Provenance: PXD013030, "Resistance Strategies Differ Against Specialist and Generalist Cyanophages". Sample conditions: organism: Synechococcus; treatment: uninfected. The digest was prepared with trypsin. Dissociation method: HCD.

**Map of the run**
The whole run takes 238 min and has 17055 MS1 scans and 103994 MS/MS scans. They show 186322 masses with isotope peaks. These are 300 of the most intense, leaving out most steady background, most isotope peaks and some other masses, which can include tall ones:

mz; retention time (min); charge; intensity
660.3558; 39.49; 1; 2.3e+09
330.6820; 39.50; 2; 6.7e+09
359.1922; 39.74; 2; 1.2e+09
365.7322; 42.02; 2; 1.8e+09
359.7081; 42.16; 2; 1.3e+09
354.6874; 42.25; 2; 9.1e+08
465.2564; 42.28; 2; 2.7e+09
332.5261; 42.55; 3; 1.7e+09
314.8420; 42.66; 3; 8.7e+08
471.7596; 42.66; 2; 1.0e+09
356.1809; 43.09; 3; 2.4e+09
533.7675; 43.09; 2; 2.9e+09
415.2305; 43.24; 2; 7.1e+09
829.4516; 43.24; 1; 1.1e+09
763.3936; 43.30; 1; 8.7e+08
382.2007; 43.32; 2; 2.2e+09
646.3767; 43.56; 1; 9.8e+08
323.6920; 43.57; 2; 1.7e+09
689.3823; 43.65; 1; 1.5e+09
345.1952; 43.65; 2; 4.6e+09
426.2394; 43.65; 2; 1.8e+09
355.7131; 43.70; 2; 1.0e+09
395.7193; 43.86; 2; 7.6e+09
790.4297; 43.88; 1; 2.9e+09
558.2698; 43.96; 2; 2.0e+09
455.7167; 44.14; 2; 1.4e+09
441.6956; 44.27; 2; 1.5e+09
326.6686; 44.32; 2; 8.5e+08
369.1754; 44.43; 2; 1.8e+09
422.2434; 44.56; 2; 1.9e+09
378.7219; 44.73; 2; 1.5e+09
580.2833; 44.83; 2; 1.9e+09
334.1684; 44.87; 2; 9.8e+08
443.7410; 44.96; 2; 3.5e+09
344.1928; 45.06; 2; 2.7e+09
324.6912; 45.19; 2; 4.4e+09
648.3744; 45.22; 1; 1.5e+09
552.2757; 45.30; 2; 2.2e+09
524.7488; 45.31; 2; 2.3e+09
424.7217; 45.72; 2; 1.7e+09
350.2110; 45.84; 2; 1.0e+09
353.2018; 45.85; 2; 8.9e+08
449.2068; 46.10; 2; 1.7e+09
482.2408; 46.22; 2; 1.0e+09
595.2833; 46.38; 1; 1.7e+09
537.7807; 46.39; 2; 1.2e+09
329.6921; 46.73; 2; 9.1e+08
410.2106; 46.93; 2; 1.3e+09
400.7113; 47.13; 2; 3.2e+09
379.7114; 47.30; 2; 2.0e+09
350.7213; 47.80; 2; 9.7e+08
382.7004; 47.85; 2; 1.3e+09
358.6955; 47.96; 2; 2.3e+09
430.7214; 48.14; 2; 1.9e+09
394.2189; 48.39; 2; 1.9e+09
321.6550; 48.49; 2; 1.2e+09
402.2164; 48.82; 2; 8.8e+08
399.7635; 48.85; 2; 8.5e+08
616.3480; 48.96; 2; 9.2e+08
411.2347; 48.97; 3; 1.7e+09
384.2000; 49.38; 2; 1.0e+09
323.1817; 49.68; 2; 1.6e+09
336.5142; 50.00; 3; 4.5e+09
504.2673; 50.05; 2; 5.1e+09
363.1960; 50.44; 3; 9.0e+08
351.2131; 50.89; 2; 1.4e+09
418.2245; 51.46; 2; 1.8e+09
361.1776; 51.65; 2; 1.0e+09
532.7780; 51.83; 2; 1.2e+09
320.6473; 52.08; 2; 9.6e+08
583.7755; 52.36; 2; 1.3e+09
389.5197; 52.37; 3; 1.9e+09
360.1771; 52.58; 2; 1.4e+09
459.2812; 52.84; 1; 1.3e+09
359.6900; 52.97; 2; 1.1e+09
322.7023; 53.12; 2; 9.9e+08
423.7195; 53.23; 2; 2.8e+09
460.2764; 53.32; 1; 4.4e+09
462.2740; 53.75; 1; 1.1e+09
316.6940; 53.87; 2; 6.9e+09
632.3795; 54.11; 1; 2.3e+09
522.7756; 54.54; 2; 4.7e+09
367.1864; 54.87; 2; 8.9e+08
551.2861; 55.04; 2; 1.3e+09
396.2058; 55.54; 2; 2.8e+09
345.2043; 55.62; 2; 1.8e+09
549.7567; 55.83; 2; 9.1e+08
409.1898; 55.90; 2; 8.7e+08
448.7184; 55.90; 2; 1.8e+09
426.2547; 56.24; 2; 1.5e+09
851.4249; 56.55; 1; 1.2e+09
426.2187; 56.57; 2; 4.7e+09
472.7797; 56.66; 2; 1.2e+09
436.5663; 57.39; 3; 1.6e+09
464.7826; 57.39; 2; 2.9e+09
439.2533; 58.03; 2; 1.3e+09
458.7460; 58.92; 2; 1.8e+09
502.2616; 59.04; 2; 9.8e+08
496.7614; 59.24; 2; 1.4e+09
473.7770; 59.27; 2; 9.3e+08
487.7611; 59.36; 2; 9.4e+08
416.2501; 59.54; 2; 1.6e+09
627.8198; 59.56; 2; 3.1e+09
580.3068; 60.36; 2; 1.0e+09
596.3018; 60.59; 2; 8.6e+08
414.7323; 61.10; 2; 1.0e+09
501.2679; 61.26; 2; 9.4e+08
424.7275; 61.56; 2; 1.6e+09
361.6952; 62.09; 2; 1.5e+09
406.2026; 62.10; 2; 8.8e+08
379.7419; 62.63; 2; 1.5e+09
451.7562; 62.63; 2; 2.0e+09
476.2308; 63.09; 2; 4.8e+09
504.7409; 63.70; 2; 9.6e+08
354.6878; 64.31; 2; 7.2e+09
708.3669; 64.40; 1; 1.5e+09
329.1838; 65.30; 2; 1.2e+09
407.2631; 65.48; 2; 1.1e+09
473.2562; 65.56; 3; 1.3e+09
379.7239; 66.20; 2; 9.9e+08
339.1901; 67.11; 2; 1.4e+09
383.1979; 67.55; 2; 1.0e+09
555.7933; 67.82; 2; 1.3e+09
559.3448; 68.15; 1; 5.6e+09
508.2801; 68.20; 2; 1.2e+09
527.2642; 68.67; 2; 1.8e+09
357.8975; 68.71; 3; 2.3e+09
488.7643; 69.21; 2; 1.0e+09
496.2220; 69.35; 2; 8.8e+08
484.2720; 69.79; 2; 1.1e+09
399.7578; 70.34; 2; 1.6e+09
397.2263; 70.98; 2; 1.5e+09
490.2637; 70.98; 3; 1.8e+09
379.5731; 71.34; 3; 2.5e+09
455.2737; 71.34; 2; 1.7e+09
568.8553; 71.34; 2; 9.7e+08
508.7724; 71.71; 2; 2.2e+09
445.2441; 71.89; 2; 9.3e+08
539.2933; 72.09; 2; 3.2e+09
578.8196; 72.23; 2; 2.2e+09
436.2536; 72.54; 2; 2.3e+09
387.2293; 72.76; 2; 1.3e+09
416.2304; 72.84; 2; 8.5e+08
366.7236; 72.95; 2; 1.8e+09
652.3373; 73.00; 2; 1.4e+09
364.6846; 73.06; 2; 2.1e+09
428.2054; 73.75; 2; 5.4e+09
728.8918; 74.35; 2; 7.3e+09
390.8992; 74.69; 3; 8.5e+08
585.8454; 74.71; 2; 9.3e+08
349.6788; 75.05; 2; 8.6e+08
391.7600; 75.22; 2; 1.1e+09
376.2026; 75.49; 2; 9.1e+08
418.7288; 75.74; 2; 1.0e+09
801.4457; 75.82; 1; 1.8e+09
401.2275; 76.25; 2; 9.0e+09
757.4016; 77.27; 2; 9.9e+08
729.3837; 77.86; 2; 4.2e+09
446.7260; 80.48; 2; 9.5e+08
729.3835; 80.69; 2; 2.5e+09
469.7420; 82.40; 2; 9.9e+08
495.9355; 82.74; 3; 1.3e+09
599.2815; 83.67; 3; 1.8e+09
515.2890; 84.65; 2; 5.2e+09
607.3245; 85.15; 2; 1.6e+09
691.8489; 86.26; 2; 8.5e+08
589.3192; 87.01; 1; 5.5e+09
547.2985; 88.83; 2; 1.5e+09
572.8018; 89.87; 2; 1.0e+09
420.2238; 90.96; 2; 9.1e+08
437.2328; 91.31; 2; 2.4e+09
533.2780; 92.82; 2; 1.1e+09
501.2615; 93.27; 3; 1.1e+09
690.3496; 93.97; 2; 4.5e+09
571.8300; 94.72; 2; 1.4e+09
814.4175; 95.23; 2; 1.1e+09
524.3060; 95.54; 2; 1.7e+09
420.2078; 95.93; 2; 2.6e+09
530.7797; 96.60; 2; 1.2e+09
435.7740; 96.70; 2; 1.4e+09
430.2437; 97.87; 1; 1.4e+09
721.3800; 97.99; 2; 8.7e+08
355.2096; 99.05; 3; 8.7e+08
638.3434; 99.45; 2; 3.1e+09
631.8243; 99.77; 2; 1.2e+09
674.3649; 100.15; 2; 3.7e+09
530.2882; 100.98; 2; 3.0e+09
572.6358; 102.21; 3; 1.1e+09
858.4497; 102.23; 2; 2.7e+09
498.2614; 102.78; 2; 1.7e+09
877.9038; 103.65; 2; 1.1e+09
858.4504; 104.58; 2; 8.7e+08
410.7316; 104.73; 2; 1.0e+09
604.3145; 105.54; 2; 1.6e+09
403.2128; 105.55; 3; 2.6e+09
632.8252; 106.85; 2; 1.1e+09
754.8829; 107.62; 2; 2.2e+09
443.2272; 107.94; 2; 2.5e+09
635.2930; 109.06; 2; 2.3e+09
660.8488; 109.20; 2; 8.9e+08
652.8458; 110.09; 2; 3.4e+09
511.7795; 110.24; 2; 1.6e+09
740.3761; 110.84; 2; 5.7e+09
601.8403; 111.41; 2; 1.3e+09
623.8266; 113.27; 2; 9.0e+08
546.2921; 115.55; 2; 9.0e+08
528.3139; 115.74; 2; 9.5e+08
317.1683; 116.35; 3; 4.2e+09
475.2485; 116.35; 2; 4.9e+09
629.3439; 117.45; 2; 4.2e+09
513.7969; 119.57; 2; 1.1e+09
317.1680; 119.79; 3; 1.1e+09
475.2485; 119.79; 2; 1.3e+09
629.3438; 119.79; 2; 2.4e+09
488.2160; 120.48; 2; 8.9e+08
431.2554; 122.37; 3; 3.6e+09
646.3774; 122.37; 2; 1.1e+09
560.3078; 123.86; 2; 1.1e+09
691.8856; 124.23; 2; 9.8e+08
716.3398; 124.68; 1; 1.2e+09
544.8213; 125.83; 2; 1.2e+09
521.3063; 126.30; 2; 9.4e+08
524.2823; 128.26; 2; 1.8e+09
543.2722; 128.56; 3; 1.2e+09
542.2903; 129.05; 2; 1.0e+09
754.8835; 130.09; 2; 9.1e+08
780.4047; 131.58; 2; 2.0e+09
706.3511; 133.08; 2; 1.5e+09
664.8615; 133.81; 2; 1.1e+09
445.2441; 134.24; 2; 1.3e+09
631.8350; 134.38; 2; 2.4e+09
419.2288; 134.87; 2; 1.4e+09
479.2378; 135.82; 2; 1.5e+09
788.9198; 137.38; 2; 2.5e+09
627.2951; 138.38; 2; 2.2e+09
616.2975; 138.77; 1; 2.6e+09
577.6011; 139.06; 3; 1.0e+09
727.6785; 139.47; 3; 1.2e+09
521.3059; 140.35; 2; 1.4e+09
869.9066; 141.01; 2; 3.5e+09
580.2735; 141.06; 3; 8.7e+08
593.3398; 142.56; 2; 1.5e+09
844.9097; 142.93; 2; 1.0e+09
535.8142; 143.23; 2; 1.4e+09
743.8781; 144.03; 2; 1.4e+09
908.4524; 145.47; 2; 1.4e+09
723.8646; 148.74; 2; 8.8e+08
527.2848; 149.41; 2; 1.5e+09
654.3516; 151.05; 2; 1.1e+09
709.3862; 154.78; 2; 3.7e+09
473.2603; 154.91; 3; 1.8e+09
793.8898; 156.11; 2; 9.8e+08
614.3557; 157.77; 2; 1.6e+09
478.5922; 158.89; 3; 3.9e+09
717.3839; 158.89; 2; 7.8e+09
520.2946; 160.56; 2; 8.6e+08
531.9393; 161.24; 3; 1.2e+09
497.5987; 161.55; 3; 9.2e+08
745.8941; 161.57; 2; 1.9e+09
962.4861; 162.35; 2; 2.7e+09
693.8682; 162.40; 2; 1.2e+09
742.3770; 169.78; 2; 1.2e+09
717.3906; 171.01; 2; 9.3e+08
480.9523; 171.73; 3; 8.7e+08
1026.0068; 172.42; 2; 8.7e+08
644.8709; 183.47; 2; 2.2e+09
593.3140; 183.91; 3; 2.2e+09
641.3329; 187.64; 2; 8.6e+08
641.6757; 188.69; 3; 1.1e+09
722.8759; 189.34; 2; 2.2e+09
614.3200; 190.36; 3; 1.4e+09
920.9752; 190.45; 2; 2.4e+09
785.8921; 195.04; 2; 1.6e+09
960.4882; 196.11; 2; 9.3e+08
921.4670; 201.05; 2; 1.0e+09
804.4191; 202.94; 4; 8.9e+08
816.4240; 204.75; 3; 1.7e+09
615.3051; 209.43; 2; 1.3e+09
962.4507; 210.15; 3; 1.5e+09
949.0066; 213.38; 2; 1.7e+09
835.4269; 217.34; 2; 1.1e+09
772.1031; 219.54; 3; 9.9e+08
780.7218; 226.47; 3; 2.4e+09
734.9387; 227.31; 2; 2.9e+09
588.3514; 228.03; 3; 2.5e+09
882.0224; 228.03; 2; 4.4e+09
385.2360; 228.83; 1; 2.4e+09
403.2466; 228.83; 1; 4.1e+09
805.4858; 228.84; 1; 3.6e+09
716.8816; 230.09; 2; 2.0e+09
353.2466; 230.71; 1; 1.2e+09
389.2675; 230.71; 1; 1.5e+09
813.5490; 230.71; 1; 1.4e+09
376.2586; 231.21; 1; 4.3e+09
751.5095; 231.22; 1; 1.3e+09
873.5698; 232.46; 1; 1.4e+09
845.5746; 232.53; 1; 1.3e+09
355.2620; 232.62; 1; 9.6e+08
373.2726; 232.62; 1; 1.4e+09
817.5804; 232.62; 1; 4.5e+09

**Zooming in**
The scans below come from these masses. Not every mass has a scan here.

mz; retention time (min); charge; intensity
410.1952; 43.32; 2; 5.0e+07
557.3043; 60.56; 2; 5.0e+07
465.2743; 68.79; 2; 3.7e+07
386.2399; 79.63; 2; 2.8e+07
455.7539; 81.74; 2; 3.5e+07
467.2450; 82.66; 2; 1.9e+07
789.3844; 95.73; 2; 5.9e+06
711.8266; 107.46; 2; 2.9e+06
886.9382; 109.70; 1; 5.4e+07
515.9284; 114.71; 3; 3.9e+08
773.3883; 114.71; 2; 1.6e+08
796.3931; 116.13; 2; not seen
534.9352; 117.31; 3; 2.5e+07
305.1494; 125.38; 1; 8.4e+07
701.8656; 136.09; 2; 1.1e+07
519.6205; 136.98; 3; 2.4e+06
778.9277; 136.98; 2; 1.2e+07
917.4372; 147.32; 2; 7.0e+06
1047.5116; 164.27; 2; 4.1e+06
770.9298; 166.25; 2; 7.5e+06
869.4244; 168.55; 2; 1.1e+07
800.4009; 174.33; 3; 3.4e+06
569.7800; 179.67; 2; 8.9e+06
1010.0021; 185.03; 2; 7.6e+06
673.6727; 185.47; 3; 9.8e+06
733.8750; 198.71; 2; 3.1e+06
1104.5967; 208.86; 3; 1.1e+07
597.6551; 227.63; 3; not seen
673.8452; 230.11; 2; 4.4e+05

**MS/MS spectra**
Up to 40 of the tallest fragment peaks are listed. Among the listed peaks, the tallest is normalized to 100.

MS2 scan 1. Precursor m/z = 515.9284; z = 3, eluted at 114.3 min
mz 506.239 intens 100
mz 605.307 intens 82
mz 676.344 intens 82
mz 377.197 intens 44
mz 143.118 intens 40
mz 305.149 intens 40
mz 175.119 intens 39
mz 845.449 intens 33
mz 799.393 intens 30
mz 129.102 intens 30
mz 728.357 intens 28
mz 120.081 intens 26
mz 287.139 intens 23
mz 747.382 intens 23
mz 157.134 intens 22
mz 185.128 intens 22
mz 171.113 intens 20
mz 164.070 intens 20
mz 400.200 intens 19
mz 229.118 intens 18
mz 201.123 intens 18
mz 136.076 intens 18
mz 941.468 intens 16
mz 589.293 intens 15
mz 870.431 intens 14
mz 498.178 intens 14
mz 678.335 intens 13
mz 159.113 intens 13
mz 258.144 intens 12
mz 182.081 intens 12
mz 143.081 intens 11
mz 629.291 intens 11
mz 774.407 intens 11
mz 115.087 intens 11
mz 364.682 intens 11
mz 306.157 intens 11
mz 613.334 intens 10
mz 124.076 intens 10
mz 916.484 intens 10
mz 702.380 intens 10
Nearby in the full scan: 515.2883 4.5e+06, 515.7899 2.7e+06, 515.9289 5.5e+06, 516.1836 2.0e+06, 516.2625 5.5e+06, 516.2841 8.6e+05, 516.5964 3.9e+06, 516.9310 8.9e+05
Interpretation: GLKNEADAAAVEAMR
Assignment confidence: firm
Peak annotations: y4 (506.239), y5 (605.307), y6 (676.344), y3 (377.197), a2 (143.118), y1 (175.119), b8 (799.393), b7 (728.357), y7 (747.382), b2 (171.113), b8^2 (400.200), internal VE (229.118), internal VE-CO (201.123), b10 (941.468), b9 (870.431), internal AA (143.081), internal AA-CO (115.087), b7^2 (364.682), y2 (306.157), b6 (613.334)

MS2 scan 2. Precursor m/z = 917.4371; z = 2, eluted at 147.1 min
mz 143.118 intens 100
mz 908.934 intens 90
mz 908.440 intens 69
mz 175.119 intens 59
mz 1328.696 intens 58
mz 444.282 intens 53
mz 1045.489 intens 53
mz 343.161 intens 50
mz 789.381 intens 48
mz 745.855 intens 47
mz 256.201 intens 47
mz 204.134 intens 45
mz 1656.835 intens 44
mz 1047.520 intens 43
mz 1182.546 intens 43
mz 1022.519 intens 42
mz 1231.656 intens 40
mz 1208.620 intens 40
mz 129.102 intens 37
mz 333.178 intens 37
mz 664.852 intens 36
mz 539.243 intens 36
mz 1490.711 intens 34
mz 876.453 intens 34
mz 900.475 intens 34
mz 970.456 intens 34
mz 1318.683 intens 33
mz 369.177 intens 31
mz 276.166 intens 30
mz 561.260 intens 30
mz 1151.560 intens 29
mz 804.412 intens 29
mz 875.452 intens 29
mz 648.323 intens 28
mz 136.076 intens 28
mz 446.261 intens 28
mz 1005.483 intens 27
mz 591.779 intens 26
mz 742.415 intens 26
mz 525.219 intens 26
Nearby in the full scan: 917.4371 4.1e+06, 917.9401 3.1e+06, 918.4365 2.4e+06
Interpretation: (pyro)-QALQDLHQQLDEEQR
Assignment confidence: good
Peak annotations: p-NH3^2 (908.934), p-H2O^2 (908.440), y1 (175.119), b9 (1045.489), b7 (789.381), y9 (1182.546), b5 (539.243), y4 (561.260), y10^2 (648.323), y9^2 (591.779)

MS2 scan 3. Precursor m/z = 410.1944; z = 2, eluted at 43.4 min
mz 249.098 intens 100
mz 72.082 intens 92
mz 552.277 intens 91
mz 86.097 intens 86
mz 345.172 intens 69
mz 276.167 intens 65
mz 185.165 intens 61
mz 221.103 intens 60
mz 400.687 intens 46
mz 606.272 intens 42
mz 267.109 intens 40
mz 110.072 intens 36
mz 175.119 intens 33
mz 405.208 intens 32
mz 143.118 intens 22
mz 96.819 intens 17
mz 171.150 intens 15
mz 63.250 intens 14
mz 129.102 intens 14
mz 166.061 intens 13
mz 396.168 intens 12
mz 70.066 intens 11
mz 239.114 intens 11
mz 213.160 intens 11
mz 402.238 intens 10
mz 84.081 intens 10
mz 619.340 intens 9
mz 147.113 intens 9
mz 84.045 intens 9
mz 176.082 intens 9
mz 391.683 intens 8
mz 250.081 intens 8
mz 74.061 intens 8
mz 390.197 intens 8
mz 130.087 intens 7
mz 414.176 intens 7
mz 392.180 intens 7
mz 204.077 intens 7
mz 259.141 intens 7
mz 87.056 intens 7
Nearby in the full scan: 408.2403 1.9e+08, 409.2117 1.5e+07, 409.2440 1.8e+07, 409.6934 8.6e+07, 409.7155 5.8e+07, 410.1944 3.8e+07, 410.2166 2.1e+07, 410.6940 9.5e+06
Interpretation: no peptide assigned

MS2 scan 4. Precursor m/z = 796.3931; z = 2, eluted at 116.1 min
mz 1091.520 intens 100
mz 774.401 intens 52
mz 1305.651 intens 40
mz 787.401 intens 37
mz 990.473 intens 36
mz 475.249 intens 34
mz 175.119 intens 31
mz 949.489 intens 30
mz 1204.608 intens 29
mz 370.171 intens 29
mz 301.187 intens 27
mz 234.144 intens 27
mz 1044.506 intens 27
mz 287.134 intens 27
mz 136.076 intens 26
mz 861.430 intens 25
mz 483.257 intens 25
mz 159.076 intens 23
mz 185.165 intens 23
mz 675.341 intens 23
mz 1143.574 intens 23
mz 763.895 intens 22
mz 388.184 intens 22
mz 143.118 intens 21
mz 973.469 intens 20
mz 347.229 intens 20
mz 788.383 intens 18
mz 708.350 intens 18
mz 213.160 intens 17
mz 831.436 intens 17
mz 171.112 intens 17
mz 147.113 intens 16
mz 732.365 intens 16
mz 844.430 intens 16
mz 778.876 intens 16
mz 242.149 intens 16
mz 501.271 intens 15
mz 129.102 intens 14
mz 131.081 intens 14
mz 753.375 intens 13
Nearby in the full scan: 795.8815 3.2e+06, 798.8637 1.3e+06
Interpretation: none found
Some peaks fit a peptide that may have been co-isolated: RVTINKDTTTIVAEGNEAAVGAR, 3+, precursor 796.09. Ions: y1 (175.119), y8 (787.401), y9 (844.430), y10 (973.469), y11 (1044.506), y12 (1143.574)

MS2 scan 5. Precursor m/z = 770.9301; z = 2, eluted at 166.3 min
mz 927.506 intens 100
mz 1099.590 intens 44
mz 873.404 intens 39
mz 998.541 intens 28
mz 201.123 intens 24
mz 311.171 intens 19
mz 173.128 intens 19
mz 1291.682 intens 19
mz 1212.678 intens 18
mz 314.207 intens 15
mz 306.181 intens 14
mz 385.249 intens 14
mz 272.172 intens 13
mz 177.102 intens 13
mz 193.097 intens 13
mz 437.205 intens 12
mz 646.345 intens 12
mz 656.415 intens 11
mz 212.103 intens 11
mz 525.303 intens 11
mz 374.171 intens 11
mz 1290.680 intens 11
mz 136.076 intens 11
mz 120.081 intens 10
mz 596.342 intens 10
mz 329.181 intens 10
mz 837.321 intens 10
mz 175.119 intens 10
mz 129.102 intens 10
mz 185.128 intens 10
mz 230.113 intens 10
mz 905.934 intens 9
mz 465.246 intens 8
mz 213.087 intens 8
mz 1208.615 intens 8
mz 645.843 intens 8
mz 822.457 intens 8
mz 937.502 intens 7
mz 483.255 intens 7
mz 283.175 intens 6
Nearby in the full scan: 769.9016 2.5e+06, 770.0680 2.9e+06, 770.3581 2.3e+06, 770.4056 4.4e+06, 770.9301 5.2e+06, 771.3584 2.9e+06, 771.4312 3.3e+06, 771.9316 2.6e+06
Interpretation: AASVLTAPMASIGVPR
Assignment confidence: good
Peak annotations: y9 (927.506), y11 (1099.590), y10 (998.541), internal SI (201.123), b4-H2O (311.171), internal SI-CO (173.128), y12 (1212.678), internal VLT (314.207), y2 (272.172), b3-H2O (212.103), b6-H2O (525.303), b7-H2O (596.342), b4 (329.181), y1 (175.119), b3 (230.113)

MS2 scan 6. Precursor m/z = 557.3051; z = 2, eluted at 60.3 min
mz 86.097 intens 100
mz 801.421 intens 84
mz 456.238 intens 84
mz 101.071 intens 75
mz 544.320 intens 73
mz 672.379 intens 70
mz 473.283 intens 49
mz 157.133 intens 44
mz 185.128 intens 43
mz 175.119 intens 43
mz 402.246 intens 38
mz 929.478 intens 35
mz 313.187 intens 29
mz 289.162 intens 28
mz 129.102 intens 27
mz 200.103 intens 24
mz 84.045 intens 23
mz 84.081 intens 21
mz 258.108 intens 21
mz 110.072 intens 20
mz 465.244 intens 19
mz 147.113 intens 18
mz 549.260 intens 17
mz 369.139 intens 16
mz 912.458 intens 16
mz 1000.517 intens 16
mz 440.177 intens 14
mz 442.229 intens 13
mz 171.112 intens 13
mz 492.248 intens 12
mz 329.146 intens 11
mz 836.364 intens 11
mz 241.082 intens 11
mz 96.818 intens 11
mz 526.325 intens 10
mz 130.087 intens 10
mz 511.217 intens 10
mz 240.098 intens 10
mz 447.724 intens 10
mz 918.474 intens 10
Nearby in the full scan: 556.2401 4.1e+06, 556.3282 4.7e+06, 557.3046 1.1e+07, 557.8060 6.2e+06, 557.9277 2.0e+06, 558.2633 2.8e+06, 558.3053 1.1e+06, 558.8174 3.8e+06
Interpretation: LAQEQAALNR
Assignment confidence: firm
Peak annotations: L/I immonium (86.097), y7 (801.421), y8-H2O^2 (456.238), Q immonium (101.071), y5 (544.320), y6 (672.379), y4 (473.283), a2 (157.133), b2 (185.128), y1 (175.119), y3 (402.246), y8 (929.478), b3 (313.187), y2 (289.162), internal AQ (200.103), E-H2O immonium (84.045), internal QE (258.108), y8^2 (465.244), y8-NH3 (912.458), y9 (1000.517), b4 (442.229), y9-NH3^2 (492.248), internal AQE (329.146), internal QE-H2O (240.098)

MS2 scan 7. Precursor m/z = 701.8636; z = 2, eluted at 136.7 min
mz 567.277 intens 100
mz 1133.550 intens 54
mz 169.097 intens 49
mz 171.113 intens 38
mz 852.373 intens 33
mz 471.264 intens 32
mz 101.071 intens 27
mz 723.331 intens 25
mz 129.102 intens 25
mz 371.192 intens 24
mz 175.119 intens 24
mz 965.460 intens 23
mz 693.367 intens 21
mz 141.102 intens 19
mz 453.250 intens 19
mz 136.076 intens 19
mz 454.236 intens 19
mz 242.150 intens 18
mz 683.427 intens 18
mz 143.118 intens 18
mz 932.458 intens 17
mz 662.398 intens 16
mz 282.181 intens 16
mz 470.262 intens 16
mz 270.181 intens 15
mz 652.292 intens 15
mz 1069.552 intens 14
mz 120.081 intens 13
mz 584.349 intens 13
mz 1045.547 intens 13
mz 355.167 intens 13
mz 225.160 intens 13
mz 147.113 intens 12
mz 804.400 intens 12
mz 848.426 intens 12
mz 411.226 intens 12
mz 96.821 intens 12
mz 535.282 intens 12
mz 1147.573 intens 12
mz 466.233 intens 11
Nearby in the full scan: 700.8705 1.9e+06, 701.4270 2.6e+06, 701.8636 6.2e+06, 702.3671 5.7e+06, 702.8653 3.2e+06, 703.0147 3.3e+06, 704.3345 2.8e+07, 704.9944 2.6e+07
Interpretation: GLVPAIEAADAM(ox)TK
Assignment confidence: good
Peak annotations: y11^2 (567.277), y11 (1133.550), internal PA (169.097), b2 (171.113), y8 (852.373), y7 (723.331), y1-H2O (129.102), y9 (965.460), internal PA-CO (141.102), a2 (143.118), internal PAI (282.181), b3 (270.181), y6 (652.292), y11-CH4SO (1069.552), y1 (147.113), internal PAIE (411.226), y11-CH4SO^2 (535.282), y4 (466.233)

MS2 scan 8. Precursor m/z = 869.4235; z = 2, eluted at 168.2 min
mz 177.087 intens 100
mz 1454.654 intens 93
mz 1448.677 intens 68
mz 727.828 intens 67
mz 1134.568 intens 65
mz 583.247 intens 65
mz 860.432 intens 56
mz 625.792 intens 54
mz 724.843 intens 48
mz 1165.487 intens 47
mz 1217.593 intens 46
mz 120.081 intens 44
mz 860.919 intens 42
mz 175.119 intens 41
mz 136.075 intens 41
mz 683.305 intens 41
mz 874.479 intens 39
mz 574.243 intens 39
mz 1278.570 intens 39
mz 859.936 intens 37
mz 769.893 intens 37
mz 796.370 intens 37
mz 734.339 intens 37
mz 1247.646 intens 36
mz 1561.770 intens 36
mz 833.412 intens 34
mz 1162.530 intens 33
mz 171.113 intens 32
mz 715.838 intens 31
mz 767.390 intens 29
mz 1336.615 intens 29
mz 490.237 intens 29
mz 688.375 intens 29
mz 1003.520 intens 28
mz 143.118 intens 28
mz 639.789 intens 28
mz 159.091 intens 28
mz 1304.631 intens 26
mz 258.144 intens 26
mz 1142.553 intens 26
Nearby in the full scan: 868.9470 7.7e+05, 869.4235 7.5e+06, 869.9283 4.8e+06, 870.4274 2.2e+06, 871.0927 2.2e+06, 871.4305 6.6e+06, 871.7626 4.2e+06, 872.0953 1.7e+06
Interpretation: LGLPSEDRYWSSGISA
Assignment confidence: good
Peak annotations: y2 (177.087), y13 (1454.654), b13 (1448.677), y13^2 (727.828), b13^2 (724.843), b10 (1217.593), p-NH3^2 (860.919), Y immonium (136.075), b14 (1561.770), b2 (171.113), b13-H2O^2 (715.838), a2 (143.118), W immonium (159.091), b11 (1304.631), internal SGI (258.144)

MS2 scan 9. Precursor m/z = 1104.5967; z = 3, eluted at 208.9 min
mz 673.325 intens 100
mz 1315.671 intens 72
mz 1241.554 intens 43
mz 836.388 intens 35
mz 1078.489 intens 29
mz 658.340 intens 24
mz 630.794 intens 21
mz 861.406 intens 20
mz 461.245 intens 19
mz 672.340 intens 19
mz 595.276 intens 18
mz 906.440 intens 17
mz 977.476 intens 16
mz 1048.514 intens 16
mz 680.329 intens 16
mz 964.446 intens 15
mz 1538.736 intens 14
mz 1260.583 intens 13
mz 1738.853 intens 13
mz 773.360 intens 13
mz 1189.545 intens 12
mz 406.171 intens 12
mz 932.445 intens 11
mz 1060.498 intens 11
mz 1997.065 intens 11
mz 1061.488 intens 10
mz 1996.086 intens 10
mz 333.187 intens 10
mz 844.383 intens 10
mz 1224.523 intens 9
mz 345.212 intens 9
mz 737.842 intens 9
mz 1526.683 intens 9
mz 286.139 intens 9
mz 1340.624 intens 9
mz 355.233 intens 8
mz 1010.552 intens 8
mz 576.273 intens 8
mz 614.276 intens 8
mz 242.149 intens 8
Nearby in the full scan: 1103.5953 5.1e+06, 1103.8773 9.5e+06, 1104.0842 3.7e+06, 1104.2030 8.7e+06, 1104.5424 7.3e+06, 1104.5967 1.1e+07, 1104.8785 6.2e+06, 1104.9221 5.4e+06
Interpretation: LVEAALGDQIKPDQAGLYLPGLAAGGVQFQDR selected as M+1
Assignment confidence: tentative
Peak annotations: y13 (1315.671), y13^2 (658.340), y8 (906.440), y9 (977.476), y10 (1048.514), b19 (1996.086), internal LGD (286.139), b10 (1010.552), internal ALG (242.149)

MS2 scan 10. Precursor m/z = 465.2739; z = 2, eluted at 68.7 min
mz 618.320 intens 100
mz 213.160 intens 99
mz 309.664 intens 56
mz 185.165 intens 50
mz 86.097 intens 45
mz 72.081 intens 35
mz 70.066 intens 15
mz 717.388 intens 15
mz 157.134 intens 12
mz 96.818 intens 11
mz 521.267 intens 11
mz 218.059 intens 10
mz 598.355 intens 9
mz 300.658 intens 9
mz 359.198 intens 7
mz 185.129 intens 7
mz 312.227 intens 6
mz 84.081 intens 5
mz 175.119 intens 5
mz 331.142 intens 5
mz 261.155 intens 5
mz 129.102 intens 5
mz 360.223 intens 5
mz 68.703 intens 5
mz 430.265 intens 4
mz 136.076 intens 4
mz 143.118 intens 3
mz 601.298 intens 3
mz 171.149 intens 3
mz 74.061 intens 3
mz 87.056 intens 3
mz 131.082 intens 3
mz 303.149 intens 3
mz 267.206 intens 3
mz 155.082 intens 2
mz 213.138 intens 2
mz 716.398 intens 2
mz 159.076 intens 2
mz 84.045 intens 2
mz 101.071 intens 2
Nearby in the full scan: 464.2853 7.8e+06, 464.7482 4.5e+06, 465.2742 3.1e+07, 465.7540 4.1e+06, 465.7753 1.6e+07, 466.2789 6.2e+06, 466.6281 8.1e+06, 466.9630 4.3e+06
Interpretation: VLVPGTSTR
Assignment confidence: good
Peak annotations: y6 (618.320), b2 (213.160), y6^2 (309.664), a2 (185.165), L/I immonium (86.097), V immonium (72.081), P immonium (70.066), y7 (717.388), y5 (521.267), y6-H2O^2 (300.658), y7^2 (359.198), b3 (312.227), y1 (175.119), y6-NH3 (601.298), T immonium (74.061), internal GT-CO (131.082), internal PG (155.082), internal GT (159.076)

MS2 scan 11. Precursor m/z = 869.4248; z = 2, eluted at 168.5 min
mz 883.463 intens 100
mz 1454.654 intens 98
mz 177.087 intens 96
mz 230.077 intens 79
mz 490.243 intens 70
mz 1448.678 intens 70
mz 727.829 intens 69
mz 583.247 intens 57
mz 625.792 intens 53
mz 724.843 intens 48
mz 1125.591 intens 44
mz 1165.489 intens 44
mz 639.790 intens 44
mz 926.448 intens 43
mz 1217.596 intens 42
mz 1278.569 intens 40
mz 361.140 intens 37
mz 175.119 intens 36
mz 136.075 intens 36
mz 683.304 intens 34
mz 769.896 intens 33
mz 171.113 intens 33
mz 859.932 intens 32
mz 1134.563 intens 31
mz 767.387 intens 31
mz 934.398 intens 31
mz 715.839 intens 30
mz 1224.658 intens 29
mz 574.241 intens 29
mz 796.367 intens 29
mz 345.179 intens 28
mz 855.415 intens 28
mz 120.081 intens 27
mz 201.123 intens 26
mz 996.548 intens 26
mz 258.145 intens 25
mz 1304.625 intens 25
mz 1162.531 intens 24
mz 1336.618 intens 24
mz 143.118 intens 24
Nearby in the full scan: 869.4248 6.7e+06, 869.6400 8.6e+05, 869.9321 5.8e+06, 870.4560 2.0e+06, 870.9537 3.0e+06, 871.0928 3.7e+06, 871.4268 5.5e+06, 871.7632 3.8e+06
The same precursor as scan 8 and at about the same time. Recurring here: that scan's b2, b10, b11, b13, b13^2, y2, y13 and y13^2.
Interpretation: LGLPSEDRYWSSGISA
Assignment confidence: good
Peak annotations: y13 (1454.654), y2 (177.087), b13 (1448.678), y13^2 (727.829), b13^2 (724.843), b10 (1217.596), Y immonium (136.075), b2 (171.113), b13-H2O^2 (715.839), internal SSGI (345.179), internal SGI (258.145), b11 (1304.625), a2 (143.118)

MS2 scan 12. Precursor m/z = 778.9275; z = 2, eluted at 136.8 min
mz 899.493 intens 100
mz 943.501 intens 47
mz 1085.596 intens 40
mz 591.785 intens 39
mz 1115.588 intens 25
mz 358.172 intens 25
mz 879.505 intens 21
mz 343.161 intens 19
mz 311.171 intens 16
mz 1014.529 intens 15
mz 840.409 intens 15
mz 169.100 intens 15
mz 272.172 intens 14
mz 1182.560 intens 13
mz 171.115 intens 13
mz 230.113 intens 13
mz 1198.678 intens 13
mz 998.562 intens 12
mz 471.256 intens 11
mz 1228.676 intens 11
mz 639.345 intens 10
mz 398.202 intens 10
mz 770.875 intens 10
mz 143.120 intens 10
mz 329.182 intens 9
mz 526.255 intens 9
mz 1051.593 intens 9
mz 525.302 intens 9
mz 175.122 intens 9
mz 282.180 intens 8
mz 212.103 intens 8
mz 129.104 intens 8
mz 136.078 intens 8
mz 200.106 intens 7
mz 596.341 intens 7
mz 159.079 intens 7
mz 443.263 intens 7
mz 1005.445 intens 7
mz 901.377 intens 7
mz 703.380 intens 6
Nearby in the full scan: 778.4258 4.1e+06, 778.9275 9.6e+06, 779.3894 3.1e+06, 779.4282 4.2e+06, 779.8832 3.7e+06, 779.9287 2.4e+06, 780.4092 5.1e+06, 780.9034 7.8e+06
Relative to scan 5, the neutral mass is about 15.99 Da heavier. Recurring here: that scan's b3, b4, y1 and y2. Moved by the same mass: that scan's y9 to 943.501, y10 to 1014.529, y11 to 1115.588, y12 to 1228.676.
Interpretation: AASVLTAPM(ox)ASIGVPR
Assignment confidence: good
Peak annotations: y9 (943.501), y11 (1115.588), y9-CH4SO (879.505), b4-H2O (311.171), y10 (1014.529), y2 (272.172), b3 (230.113), y12 (1228.676), b4 (329.182), y11-CH4SO (1051.593), b6-H2O (525.302), y1 (175.122), b3-H2O (212.103), b7-H2O (596.341)

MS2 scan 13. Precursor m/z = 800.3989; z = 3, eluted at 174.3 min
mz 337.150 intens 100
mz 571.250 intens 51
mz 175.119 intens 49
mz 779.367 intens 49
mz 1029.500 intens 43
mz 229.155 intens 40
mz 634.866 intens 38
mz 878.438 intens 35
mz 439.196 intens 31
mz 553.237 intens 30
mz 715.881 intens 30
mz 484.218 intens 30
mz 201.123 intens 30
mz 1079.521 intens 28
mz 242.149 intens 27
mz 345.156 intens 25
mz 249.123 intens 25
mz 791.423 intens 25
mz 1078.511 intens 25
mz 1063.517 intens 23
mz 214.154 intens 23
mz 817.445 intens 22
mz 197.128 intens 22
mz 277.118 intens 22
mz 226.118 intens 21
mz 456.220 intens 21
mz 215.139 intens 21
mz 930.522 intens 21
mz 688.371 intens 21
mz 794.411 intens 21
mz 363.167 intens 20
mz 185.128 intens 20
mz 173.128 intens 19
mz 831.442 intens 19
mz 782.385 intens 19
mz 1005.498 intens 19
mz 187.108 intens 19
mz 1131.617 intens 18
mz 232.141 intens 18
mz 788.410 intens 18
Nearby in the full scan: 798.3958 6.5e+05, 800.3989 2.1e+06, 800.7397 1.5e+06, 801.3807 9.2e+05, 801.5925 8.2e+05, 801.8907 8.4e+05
Interpretation: QIC(cam)NHPALALSENAVDDGFLGR selected as M+2
Assignment confidence: good
Peak annotations: y1 (175.119), y7 (779.367), y8 (878.438), b2 (242.149), y20^2 (1078.511), y10 (1063.517), a2 (214.154), b9 (1005.498), y2 (232.141)

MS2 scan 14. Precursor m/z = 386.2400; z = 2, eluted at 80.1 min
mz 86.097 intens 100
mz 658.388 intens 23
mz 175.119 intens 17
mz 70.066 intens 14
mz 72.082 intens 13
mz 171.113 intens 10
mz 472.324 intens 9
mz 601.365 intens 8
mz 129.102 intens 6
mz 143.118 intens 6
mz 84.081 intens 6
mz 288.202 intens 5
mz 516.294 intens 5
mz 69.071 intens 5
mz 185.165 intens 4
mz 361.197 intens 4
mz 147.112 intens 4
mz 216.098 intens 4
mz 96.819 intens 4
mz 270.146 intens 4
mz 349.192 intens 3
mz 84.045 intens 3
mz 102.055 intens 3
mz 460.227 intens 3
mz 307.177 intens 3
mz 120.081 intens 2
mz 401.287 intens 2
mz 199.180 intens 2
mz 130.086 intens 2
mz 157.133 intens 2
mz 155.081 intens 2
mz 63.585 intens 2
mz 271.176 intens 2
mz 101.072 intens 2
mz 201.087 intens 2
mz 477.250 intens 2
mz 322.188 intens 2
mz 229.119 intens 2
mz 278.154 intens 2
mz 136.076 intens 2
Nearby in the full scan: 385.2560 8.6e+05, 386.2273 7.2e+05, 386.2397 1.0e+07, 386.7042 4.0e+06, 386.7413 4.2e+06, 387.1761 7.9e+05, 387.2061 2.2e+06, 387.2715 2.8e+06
Interpretation: IGEAIIR
Assignment confidence: firm
Peak annotations: L/I immonium (86.097), y6 (658.388), y1 (175.119), b2 (171.113), y4 (472.324), y5 (601.365), a2 (143.118), y2 (288.202), E-H2O immonium (84.045), E immonium (102.055), y3 (401.287), y2-NH3 (271.176), internal EA (201.087)

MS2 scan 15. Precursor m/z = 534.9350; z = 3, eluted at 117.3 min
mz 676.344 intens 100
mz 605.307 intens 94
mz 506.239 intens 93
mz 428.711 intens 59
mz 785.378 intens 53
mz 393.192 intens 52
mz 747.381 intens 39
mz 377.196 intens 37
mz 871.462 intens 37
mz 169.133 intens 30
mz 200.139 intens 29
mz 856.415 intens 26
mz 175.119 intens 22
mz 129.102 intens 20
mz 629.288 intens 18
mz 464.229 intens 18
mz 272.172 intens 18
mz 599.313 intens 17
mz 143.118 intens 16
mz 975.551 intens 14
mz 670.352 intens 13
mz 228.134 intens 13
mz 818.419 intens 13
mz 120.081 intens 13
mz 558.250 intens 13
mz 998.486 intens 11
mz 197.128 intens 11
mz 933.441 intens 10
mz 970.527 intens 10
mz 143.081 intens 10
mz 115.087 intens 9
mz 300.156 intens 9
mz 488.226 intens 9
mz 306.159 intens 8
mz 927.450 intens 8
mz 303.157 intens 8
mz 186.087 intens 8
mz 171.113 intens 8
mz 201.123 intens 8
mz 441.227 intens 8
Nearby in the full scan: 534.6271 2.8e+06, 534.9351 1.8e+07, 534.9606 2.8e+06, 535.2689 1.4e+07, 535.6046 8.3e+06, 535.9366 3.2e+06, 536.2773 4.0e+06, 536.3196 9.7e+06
Interpretation: (cam)-GLKNEADAAAVEAMR
Assignment confidence: tentative
Other possibilities: GLK(cam)NEADAAAVEAMR - speculative; GLKNE(cam)ADAAAVEAMR - speculative
The peaks do not settle the modification site.
Peak annotations under the best match: y6 (676.344), y5 (605.307), y4 (506.239), b8^2 (428.711), b7 (785.378), b7^2 (393.192), y7 (747.381), y3 (377.196), a2 (200.139), b8 (856.415), y1 (175.119), b9^2 (464.229), b5 (599.313), internal AV-CO (143.118), b6 (670.352), b2 (228.134), y8 (818.419), b10 (998.486), y9 (933.441), internal AA (143.081), internal AA-CO (115.087), internal AVE (300.156), y4-H2O (488.226), y2 (306.159), b9 (927.450), y5^2 (303.157), internal AV (171.113)

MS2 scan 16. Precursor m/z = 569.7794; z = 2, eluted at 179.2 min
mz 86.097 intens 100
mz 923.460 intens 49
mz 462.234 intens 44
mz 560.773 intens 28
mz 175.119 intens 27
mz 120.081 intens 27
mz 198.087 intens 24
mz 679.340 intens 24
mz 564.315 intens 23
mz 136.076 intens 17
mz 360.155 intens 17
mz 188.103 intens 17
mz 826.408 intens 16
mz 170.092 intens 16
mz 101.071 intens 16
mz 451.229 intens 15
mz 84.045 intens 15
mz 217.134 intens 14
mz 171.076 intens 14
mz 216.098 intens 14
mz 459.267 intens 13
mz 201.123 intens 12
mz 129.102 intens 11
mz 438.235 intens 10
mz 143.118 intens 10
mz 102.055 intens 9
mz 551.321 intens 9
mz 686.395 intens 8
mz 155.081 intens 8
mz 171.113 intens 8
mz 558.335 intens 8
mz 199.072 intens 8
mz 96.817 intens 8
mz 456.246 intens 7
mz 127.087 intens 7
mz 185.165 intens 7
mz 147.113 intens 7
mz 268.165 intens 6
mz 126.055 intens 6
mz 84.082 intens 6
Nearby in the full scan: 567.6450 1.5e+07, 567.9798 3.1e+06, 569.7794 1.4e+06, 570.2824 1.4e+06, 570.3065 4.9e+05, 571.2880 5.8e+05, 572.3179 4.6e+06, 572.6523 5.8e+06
Interpretation: QSPFDLFER
Assignment confidence: firm
Peak annotations: L/I immonium (86.097), y7 (923.460), y7^2 (462.234), p-H2O^2 (560.773), y1 (175.119), F immonium (120.081), b2-H2O (198.087), y5 (679.340), y4 (564.315), internal PFD (360.155), a2 (188.103), y6 (826.408), a1 (101.071), y3 (451.229), E-H2O immonium (84.045), b2 (216.098), E immonium (102.055), b2-NH3 (199.072)

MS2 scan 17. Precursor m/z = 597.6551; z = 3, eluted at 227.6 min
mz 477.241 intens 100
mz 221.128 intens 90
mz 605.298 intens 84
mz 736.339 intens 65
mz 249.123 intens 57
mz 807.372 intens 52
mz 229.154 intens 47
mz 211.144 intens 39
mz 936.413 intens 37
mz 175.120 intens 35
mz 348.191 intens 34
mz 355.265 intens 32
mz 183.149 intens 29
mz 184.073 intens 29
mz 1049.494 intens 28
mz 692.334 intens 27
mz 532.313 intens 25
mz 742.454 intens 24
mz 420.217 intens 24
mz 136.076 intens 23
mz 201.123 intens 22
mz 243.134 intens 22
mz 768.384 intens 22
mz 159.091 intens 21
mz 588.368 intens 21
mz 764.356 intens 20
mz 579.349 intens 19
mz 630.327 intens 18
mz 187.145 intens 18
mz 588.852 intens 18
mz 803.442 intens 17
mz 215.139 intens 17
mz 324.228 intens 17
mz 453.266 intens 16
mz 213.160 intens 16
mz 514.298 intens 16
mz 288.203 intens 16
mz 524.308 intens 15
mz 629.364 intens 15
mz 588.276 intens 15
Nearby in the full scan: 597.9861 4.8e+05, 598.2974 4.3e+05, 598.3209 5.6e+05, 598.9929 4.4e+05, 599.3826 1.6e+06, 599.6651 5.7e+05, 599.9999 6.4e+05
Interpretation: TFVLAPLLEAMQGSASR
Assignment confidence: firm
Peak annotations: y5 (477.241), a2 (221.128), y6 (605.298), y7 (736.339), b2 (249.123), y8 (807.372), internal PL (211.144), y9 (936.413), y1 (175.120), b3 (348.191), internal PL-CO (183.149), y10 (1049.494), b5 (532.313), b7 (742.454), y4 (420.217), internal LE (243.134), y12^2 (630.327), internal LE-CO (215.139), internal PLL (324.228), internal PLLE (453.266), internal VL (213.160), b5-H2O (514.298), internal PLLEA (524.308), b6 (629.364), y6-NH3 (588.276)

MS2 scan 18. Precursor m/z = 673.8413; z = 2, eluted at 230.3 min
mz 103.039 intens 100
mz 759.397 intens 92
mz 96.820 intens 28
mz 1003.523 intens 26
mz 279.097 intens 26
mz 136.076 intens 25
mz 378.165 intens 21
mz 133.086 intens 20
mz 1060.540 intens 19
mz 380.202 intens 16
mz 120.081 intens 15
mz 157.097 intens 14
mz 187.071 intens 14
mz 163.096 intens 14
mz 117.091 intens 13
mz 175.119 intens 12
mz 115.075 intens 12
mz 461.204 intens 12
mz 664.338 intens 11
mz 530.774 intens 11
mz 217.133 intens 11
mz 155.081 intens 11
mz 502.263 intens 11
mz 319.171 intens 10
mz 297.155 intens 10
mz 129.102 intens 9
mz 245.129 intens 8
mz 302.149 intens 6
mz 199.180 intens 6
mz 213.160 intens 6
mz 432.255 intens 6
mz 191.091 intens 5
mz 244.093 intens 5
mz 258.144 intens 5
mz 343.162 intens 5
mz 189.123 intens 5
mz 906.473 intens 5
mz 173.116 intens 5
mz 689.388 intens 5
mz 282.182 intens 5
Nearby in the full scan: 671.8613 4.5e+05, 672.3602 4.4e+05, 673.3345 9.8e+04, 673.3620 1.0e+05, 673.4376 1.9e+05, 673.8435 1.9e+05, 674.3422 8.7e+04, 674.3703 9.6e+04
Interpretation: no reliable match

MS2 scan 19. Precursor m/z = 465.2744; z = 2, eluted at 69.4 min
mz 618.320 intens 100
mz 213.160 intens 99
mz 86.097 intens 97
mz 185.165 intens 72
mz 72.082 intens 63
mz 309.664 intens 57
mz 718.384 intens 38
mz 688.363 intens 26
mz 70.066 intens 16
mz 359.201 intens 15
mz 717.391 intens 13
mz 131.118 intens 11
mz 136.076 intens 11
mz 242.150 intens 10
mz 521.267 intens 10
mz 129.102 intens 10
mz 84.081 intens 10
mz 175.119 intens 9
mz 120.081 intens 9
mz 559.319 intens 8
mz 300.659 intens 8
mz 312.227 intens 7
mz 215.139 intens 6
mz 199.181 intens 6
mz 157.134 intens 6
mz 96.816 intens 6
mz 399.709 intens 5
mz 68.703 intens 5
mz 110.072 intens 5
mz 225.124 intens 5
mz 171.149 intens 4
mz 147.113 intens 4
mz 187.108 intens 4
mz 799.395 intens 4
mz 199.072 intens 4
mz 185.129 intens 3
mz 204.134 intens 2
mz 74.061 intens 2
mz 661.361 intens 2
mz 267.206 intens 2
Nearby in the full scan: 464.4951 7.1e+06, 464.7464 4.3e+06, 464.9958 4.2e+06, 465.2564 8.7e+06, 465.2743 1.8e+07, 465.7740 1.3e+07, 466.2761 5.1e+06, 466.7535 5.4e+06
Same precursor as scan 10. Recurring here: scan 10's b2, b3, y1, y5, y6, y6^2, y7 and y7^2.
Interpretation: VLVPGTSTR
Assignment confidence: good
Peak annotations: y6 (618.320), b2 (213.160), L/I immonium (86.097), a2 (185.165), V immonium (72.082), y6^2 (309.664), P immonium (70.066), y7^2 (359.201), y7 (717.391), y5 (521.267), y1 (175.119), y6-H2O^2 (300.659), b3 (312.227), T immonium (74.061)

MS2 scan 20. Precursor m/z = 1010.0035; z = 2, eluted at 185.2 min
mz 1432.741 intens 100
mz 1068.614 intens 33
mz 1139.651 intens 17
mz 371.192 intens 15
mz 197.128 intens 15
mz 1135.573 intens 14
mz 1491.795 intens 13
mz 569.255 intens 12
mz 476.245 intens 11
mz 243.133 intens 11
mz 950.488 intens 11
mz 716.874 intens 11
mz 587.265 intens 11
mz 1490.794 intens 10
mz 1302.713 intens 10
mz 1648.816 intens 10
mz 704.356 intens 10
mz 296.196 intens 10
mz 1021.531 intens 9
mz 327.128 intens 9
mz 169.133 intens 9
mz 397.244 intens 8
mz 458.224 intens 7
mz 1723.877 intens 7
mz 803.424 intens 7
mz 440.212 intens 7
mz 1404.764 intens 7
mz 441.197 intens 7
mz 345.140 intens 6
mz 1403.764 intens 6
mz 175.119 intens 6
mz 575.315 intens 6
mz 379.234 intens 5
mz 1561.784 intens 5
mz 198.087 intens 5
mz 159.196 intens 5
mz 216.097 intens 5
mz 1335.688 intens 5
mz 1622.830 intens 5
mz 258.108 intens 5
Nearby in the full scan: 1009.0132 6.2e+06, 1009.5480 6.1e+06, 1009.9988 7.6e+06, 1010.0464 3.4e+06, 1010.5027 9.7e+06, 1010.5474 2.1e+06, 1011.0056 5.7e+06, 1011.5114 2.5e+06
Interpretation: LEQSEPSLNAFVEVTAER
Assignment confidence: firm
Peak annotations: y13 (1432.741), b3 (371.192), y10 (1135.573), b5-H2O (569.255), y4 (476.245), b2 (243.133), y8 (950.488), y13^2 (716.874), b5 (587.265), y15 (1648.816), y6 (704.356), y9 (1021.531), internal EQS-H2O (327.128), b4 (458.224), y7 (803.424), b4-H2O (440.212), b4-NH3 (441.197), internal EQS (345.140), y1 (175.119), y5 (575.315), y14 (1561.784), internal QS-H2O (198.087), internal QS (216.097), y12 (1335.688), internal EQ (258.108)

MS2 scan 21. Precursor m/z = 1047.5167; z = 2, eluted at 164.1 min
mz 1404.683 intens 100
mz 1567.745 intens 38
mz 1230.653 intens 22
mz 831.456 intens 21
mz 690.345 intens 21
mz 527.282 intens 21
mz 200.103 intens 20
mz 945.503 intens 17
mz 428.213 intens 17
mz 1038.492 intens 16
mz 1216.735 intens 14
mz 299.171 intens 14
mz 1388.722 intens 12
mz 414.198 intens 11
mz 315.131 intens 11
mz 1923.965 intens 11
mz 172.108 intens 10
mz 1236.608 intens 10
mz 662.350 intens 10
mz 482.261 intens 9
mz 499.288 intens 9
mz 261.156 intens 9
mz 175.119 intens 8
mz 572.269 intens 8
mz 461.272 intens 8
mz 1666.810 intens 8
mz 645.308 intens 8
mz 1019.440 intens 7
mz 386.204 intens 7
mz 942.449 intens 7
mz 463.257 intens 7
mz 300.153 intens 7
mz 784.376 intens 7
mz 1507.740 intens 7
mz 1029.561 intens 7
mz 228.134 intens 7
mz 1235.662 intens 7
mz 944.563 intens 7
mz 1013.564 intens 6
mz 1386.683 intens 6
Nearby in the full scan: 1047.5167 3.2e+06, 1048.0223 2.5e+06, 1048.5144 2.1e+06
Interpretation: LGEQVYPASDLSEQ(deam)ISTAGK
Assignment confidence: fair
Peak annotations: y14 (1404.683), y15 (1567.745), b6 (690.345), b5 (527.282), b4 (428.213), internal GEQV (414.198), internal GEQ (315.131), a6 (662.350), a5 (499.288), y16 (1666.810), y13-H2O^2 (645.308), b3 (300.153), y15^2 (784.376), internal QV (228.134), y14-H2O (1386.683)

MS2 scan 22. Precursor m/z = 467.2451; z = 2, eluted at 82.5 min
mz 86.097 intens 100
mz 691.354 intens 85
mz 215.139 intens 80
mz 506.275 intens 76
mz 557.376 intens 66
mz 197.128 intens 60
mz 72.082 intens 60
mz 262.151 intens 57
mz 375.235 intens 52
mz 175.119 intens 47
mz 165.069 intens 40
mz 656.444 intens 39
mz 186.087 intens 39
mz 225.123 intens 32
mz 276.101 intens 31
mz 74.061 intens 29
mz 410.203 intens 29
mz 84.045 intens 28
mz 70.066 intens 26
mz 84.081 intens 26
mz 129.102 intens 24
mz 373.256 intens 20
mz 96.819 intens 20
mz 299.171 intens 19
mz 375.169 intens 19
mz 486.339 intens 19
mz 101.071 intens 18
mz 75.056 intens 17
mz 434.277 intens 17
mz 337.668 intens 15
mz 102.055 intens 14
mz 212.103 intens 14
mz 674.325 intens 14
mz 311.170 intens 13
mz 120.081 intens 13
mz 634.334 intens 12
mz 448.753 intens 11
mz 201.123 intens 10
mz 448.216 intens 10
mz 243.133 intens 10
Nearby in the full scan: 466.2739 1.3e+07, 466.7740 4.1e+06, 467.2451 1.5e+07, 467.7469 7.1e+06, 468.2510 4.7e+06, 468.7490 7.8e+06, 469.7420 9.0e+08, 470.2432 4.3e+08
Interpretation: ELGQMISR
Assignment confidence: firm
Peak annotations: L/I immonium (86.097), y6 (691.354), a2 (215.139), y4 (506.275), y2 (262.151), y3 (375.235), y1 (175.119), internal GQ (186.087), b2-H2O (225.123), b4-H2O (410.203), E-H2O immonium (84.045), internal LGQ (299.171), Q immonium (101.071), y6-NH3^2 (337.668), a1 (102.055), y6-NH3 (674.325), y5 (634.334), internal IS (201.123), b2 (243.133)
Likely also present: M(ox)QVAIVVR, 2+, precursor 466.27. Ions: b2 (276.101), y3 (373.256), b3 (375.169), y4 (486.339), y5 (557.376), y6 (656.444)

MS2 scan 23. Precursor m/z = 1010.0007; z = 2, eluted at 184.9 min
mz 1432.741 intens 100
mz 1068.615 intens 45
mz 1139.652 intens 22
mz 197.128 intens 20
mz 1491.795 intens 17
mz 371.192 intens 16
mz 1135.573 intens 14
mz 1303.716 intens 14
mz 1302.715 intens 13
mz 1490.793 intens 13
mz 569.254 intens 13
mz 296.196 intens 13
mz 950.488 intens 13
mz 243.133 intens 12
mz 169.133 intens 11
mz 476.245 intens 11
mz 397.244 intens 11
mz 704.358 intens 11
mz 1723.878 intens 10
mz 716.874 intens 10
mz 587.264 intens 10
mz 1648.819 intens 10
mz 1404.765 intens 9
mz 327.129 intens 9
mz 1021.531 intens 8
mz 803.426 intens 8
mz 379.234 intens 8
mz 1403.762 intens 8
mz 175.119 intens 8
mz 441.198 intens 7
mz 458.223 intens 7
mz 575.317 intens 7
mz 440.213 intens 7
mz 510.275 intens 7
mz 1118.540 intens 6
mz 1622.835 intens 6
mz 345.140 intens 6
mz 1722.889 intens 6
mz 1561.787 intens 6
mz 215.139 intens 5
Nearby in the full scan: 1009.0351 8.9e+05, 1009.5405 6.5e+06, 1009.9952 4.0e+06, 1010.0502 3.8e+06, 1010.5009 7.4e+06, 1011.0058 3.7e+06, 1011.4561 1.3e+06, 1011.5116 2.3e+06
The same precursor as scan 20 and at about the same time. The peaks in common include scan 20's y7, y8, y9, y10, y13, y13^2, y14 and y15.
Interpretation: LEQSEPSLNAFVEVTAER
Assignment confidence: firm
Peak annotations: y13 (1432.741), b3 (371.192), y10 (1135.573), b5-H2O (569.254), y8 (950.488), b2 (243.133), y4 (476.245), y6 (704.358), y13^2 (716.874), b5 (587.264), y15 (1648.819), internal EQS-H2O (327.129), y9 (1021.531), y7 (803.426), y1 (175.119), b4-NH3 (441.198), b4 (458.223), y5 (575.317), b4-H2O (440.213), y10-NH3 (1118.540), internal EQS (345.140), y14 (1561.787), a2 (215.139)

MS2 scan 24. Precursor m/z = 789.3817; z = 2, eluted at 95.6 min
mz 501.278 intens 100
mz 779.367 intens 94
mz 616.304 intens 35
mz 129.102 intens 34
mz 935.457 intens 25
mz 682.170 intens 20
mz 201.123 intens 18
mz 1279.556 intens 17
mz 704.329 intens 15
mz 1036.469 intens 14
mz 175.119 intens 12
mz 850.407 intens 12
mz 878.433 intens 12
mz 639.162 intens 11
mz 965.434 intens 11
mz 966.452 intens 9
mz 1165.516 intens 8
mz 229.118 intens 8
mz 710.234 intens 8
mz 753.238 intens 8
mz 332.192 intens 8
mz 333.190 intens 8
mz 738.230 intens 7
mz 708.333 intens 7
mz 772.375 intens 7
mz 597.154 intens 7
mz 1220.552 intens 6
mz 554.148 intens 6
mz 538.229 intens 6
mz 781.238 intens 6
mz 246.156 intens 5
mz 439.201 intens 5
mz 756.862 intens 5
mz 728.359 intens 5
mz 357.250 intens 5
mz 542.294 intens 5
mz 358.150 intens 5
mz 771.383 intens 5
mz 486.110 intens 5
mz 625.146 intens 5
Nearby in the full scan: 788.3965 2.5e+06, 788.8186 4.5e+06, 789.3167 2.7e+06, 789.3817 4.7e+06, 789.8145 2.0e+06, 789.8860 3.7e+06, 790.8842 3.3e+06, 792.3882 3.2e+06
Compared with scan 1, the neutral mass is about 31.99 Da heavier. Shared peaks include scan 1's b7 and y1. Shifted by that mass: that scan's y4 to 538.229, y6 to 708.333, y7 to 779.367.
Interpretation: GLKNEADAAAVEAM(diox)R
Assignment confidence: good
Peak annotations: y7 (779.367), y12 (1279.556), y13^2 (704.329), y10 (1036.469), y1 (175.119), y8 (850.407), y9 (965.434), y11 (1165.516), y6 (708.333), y4 (538.229), b7 (728.359), b5 (542.294)

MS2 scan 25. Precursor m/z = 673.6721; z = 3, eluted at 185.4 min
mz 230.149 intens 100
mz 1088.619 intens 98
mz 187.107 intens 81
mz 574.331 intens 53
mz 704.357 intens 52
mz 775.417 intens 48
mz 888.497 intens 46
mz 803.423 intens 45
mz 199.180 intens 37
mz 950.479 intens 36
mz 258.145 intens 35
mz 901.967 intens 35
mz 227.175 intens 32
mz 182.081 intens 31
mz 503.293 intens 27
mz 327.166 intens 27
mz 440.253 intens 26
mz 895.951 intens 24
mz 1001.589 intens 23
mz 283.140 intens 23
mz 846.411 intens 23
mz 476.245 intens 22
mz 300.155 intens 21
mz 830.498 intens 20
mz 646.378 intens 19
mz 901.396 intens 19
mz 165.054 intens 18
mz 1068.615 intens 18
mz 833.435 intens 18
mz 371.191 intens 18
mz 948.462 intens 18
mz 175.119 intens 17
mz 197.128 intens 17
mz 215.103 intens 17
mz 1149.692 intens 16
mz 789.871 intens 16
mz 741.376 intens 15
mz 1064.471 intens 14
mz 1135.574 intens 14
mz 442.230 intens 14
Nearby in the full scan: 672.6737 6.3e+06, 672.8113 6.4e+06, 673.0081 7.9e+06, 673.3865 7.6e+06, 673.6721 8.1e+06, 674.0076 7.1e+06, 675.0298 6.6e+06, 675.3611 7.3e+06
Same neutral mass as scan 20, in a different charge state and at about the same time. Recurring here: that scan's b3, y1, y4, y6, y7 and y10.
Interpretation: LEQSEPSLNAFVEVTAER
Assignment confidence: good
Peak annotations: y6 (704.357), y7 (803.423), y4 (476.245), b3 (371.191), y1 (175.119), y10 (1135.574)

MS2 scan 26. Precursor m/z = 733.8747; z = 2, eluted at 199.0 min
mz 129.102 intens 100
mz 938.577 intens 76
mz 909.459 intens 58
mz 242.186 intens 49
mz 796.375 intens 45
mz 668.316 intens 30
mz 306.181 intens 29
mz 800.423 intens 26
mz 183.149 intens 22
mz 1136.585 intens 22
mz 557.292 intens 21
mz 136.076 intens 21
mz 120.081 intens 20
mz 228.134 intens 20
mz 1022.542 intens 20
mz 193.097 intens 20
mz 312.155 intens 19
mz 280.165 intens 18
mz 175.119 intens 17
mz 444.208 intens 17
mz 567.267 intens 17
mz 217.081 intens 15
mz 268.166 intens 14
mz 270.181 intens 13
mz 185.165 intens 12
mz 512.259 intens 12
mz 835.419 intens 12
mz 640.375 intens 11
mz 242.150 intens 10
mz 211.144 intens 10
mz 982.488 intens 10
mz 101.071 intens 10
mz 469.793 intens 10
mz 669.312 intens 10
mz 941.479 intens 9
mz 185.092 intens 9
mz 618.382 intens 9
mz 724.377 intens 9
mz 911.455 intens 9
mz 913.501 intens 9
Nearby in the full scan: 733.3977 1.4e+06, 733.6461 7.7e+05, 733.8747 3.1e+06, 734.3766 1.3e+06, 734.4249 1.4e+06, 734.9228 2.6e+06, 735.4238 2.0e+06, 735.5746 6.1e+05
Interpretation: DTLNLLQTGFGMR selected as M+1
Assignment confidence: firm
Peak annotations: y8 (909.459), y7 (796.375), y6 (668.316), y10 (1136.585), b5 (557.292), F immonium (120.081), y9 (1022.542), b3-H2O (312.155), y1 (175.119), b4 (444.208), y5 (567.267), b2 (217.081), Q immonium (101.071), p-H2O^2 (724.377)

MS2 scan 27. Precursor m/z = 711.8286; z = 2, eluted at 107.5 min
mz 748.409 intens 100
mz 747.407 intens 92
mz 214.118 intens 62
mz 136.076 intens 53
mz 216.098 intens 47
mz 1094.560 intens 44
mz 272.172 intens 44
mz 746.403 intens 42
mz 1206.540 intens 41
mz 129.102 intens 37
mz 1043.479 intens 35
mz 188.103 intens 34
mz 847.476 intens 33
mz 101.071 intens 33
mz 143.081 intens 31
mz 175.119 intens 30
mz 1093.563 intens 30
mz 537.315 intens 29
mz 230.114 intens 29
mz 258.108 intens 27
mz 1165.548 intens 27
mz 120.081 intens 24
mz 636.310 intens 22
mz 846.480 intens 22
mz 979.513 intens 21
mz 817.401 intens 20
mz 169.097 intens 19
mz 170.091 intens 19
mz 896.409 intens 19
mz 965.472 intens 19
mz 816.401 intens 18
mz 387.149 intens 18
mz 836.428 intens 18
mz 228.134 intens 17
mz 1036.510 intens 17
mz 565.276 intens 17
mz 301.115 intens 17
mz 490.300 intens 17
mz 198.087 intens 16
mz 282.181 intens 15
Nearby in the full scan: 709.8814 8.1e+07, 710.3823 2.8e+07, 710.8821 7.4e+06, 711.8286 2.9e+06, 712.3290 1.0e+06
Interpretation: (cam)-AEEAESLASMTAR
Assignment confidence: tentative
Other possibilities: AE(cam)EAESLASMTAR - speculative
The peaks do not settle the modification site.
Peak annotations under the best match: a1 (101.071), y1 (175.119), a2 (230.114), b2 (258.108), y11 (1165.548), y6 (636.310), y9 (965.472), b3 (387.149), y8 (836.428), y10 (1036.510), y5 (565.276)

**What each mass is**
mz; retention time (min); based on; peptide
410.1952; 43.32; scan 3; unassigned
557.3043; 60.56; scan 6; LAQEQAALNR
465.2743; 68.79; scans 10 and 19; VLVPGTSTR
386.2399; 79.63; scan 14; IGEAIIR
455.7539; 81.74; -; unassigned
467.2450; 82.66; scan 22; ELGQMISR
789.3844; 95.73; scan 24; GLKNEADAAAVEAM(diox)R
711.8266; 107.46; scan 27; (cam)-AEEAESLASMTAR (uncertain)
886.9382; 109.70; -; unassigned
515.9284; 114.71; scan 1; GLKNEADAAAVEAMR
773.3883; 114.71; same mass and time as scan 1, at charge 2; GLKNEADAAAVEAMR
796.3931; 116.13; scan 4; unassigned
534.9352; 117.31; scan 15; (cam)-GLKNEADAAAVEAMR (only a guess)
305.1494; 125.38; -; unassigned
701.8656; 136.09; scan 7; GLVPAIEAADAM(ox)TK
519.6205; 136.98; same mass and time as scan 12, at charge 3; AASVLTAPM(ox)ASIGVPR
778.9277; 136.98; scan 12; AASVLTAPM(ox)ASIGVPR
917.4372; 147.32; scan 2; (pyro)-QALQDLHQQLDEEQR
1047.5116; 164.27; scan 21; LGEQVYPASDLSEQ(deam)ISTAGK (uncertain)
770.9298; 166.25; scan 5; AASVLTAPMASIGVPR
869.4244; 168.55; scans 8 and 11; LGLPSEDRYWSSGISA
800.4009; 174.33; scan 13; QIC(cam)NHPALALSENAVDDGFLGR selected as M+2
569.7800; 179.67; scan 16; QSPFDLFER
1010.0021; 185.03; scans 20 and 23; LEQSEPSLNAFVEVTAER
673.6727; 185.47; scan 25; LEQSEPSLNAFVEVTAER
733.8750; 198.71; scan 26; DTLNLLQTGFGMR selected as M+1
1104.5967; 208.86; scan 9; LVEAALGDQIKPDQAGLYLPGLAAGGVQFQDR selected as M+1 (uncertain)
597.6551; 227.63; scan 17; TFVLAPLLEAMQGSASR
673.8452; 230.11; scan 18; unassigned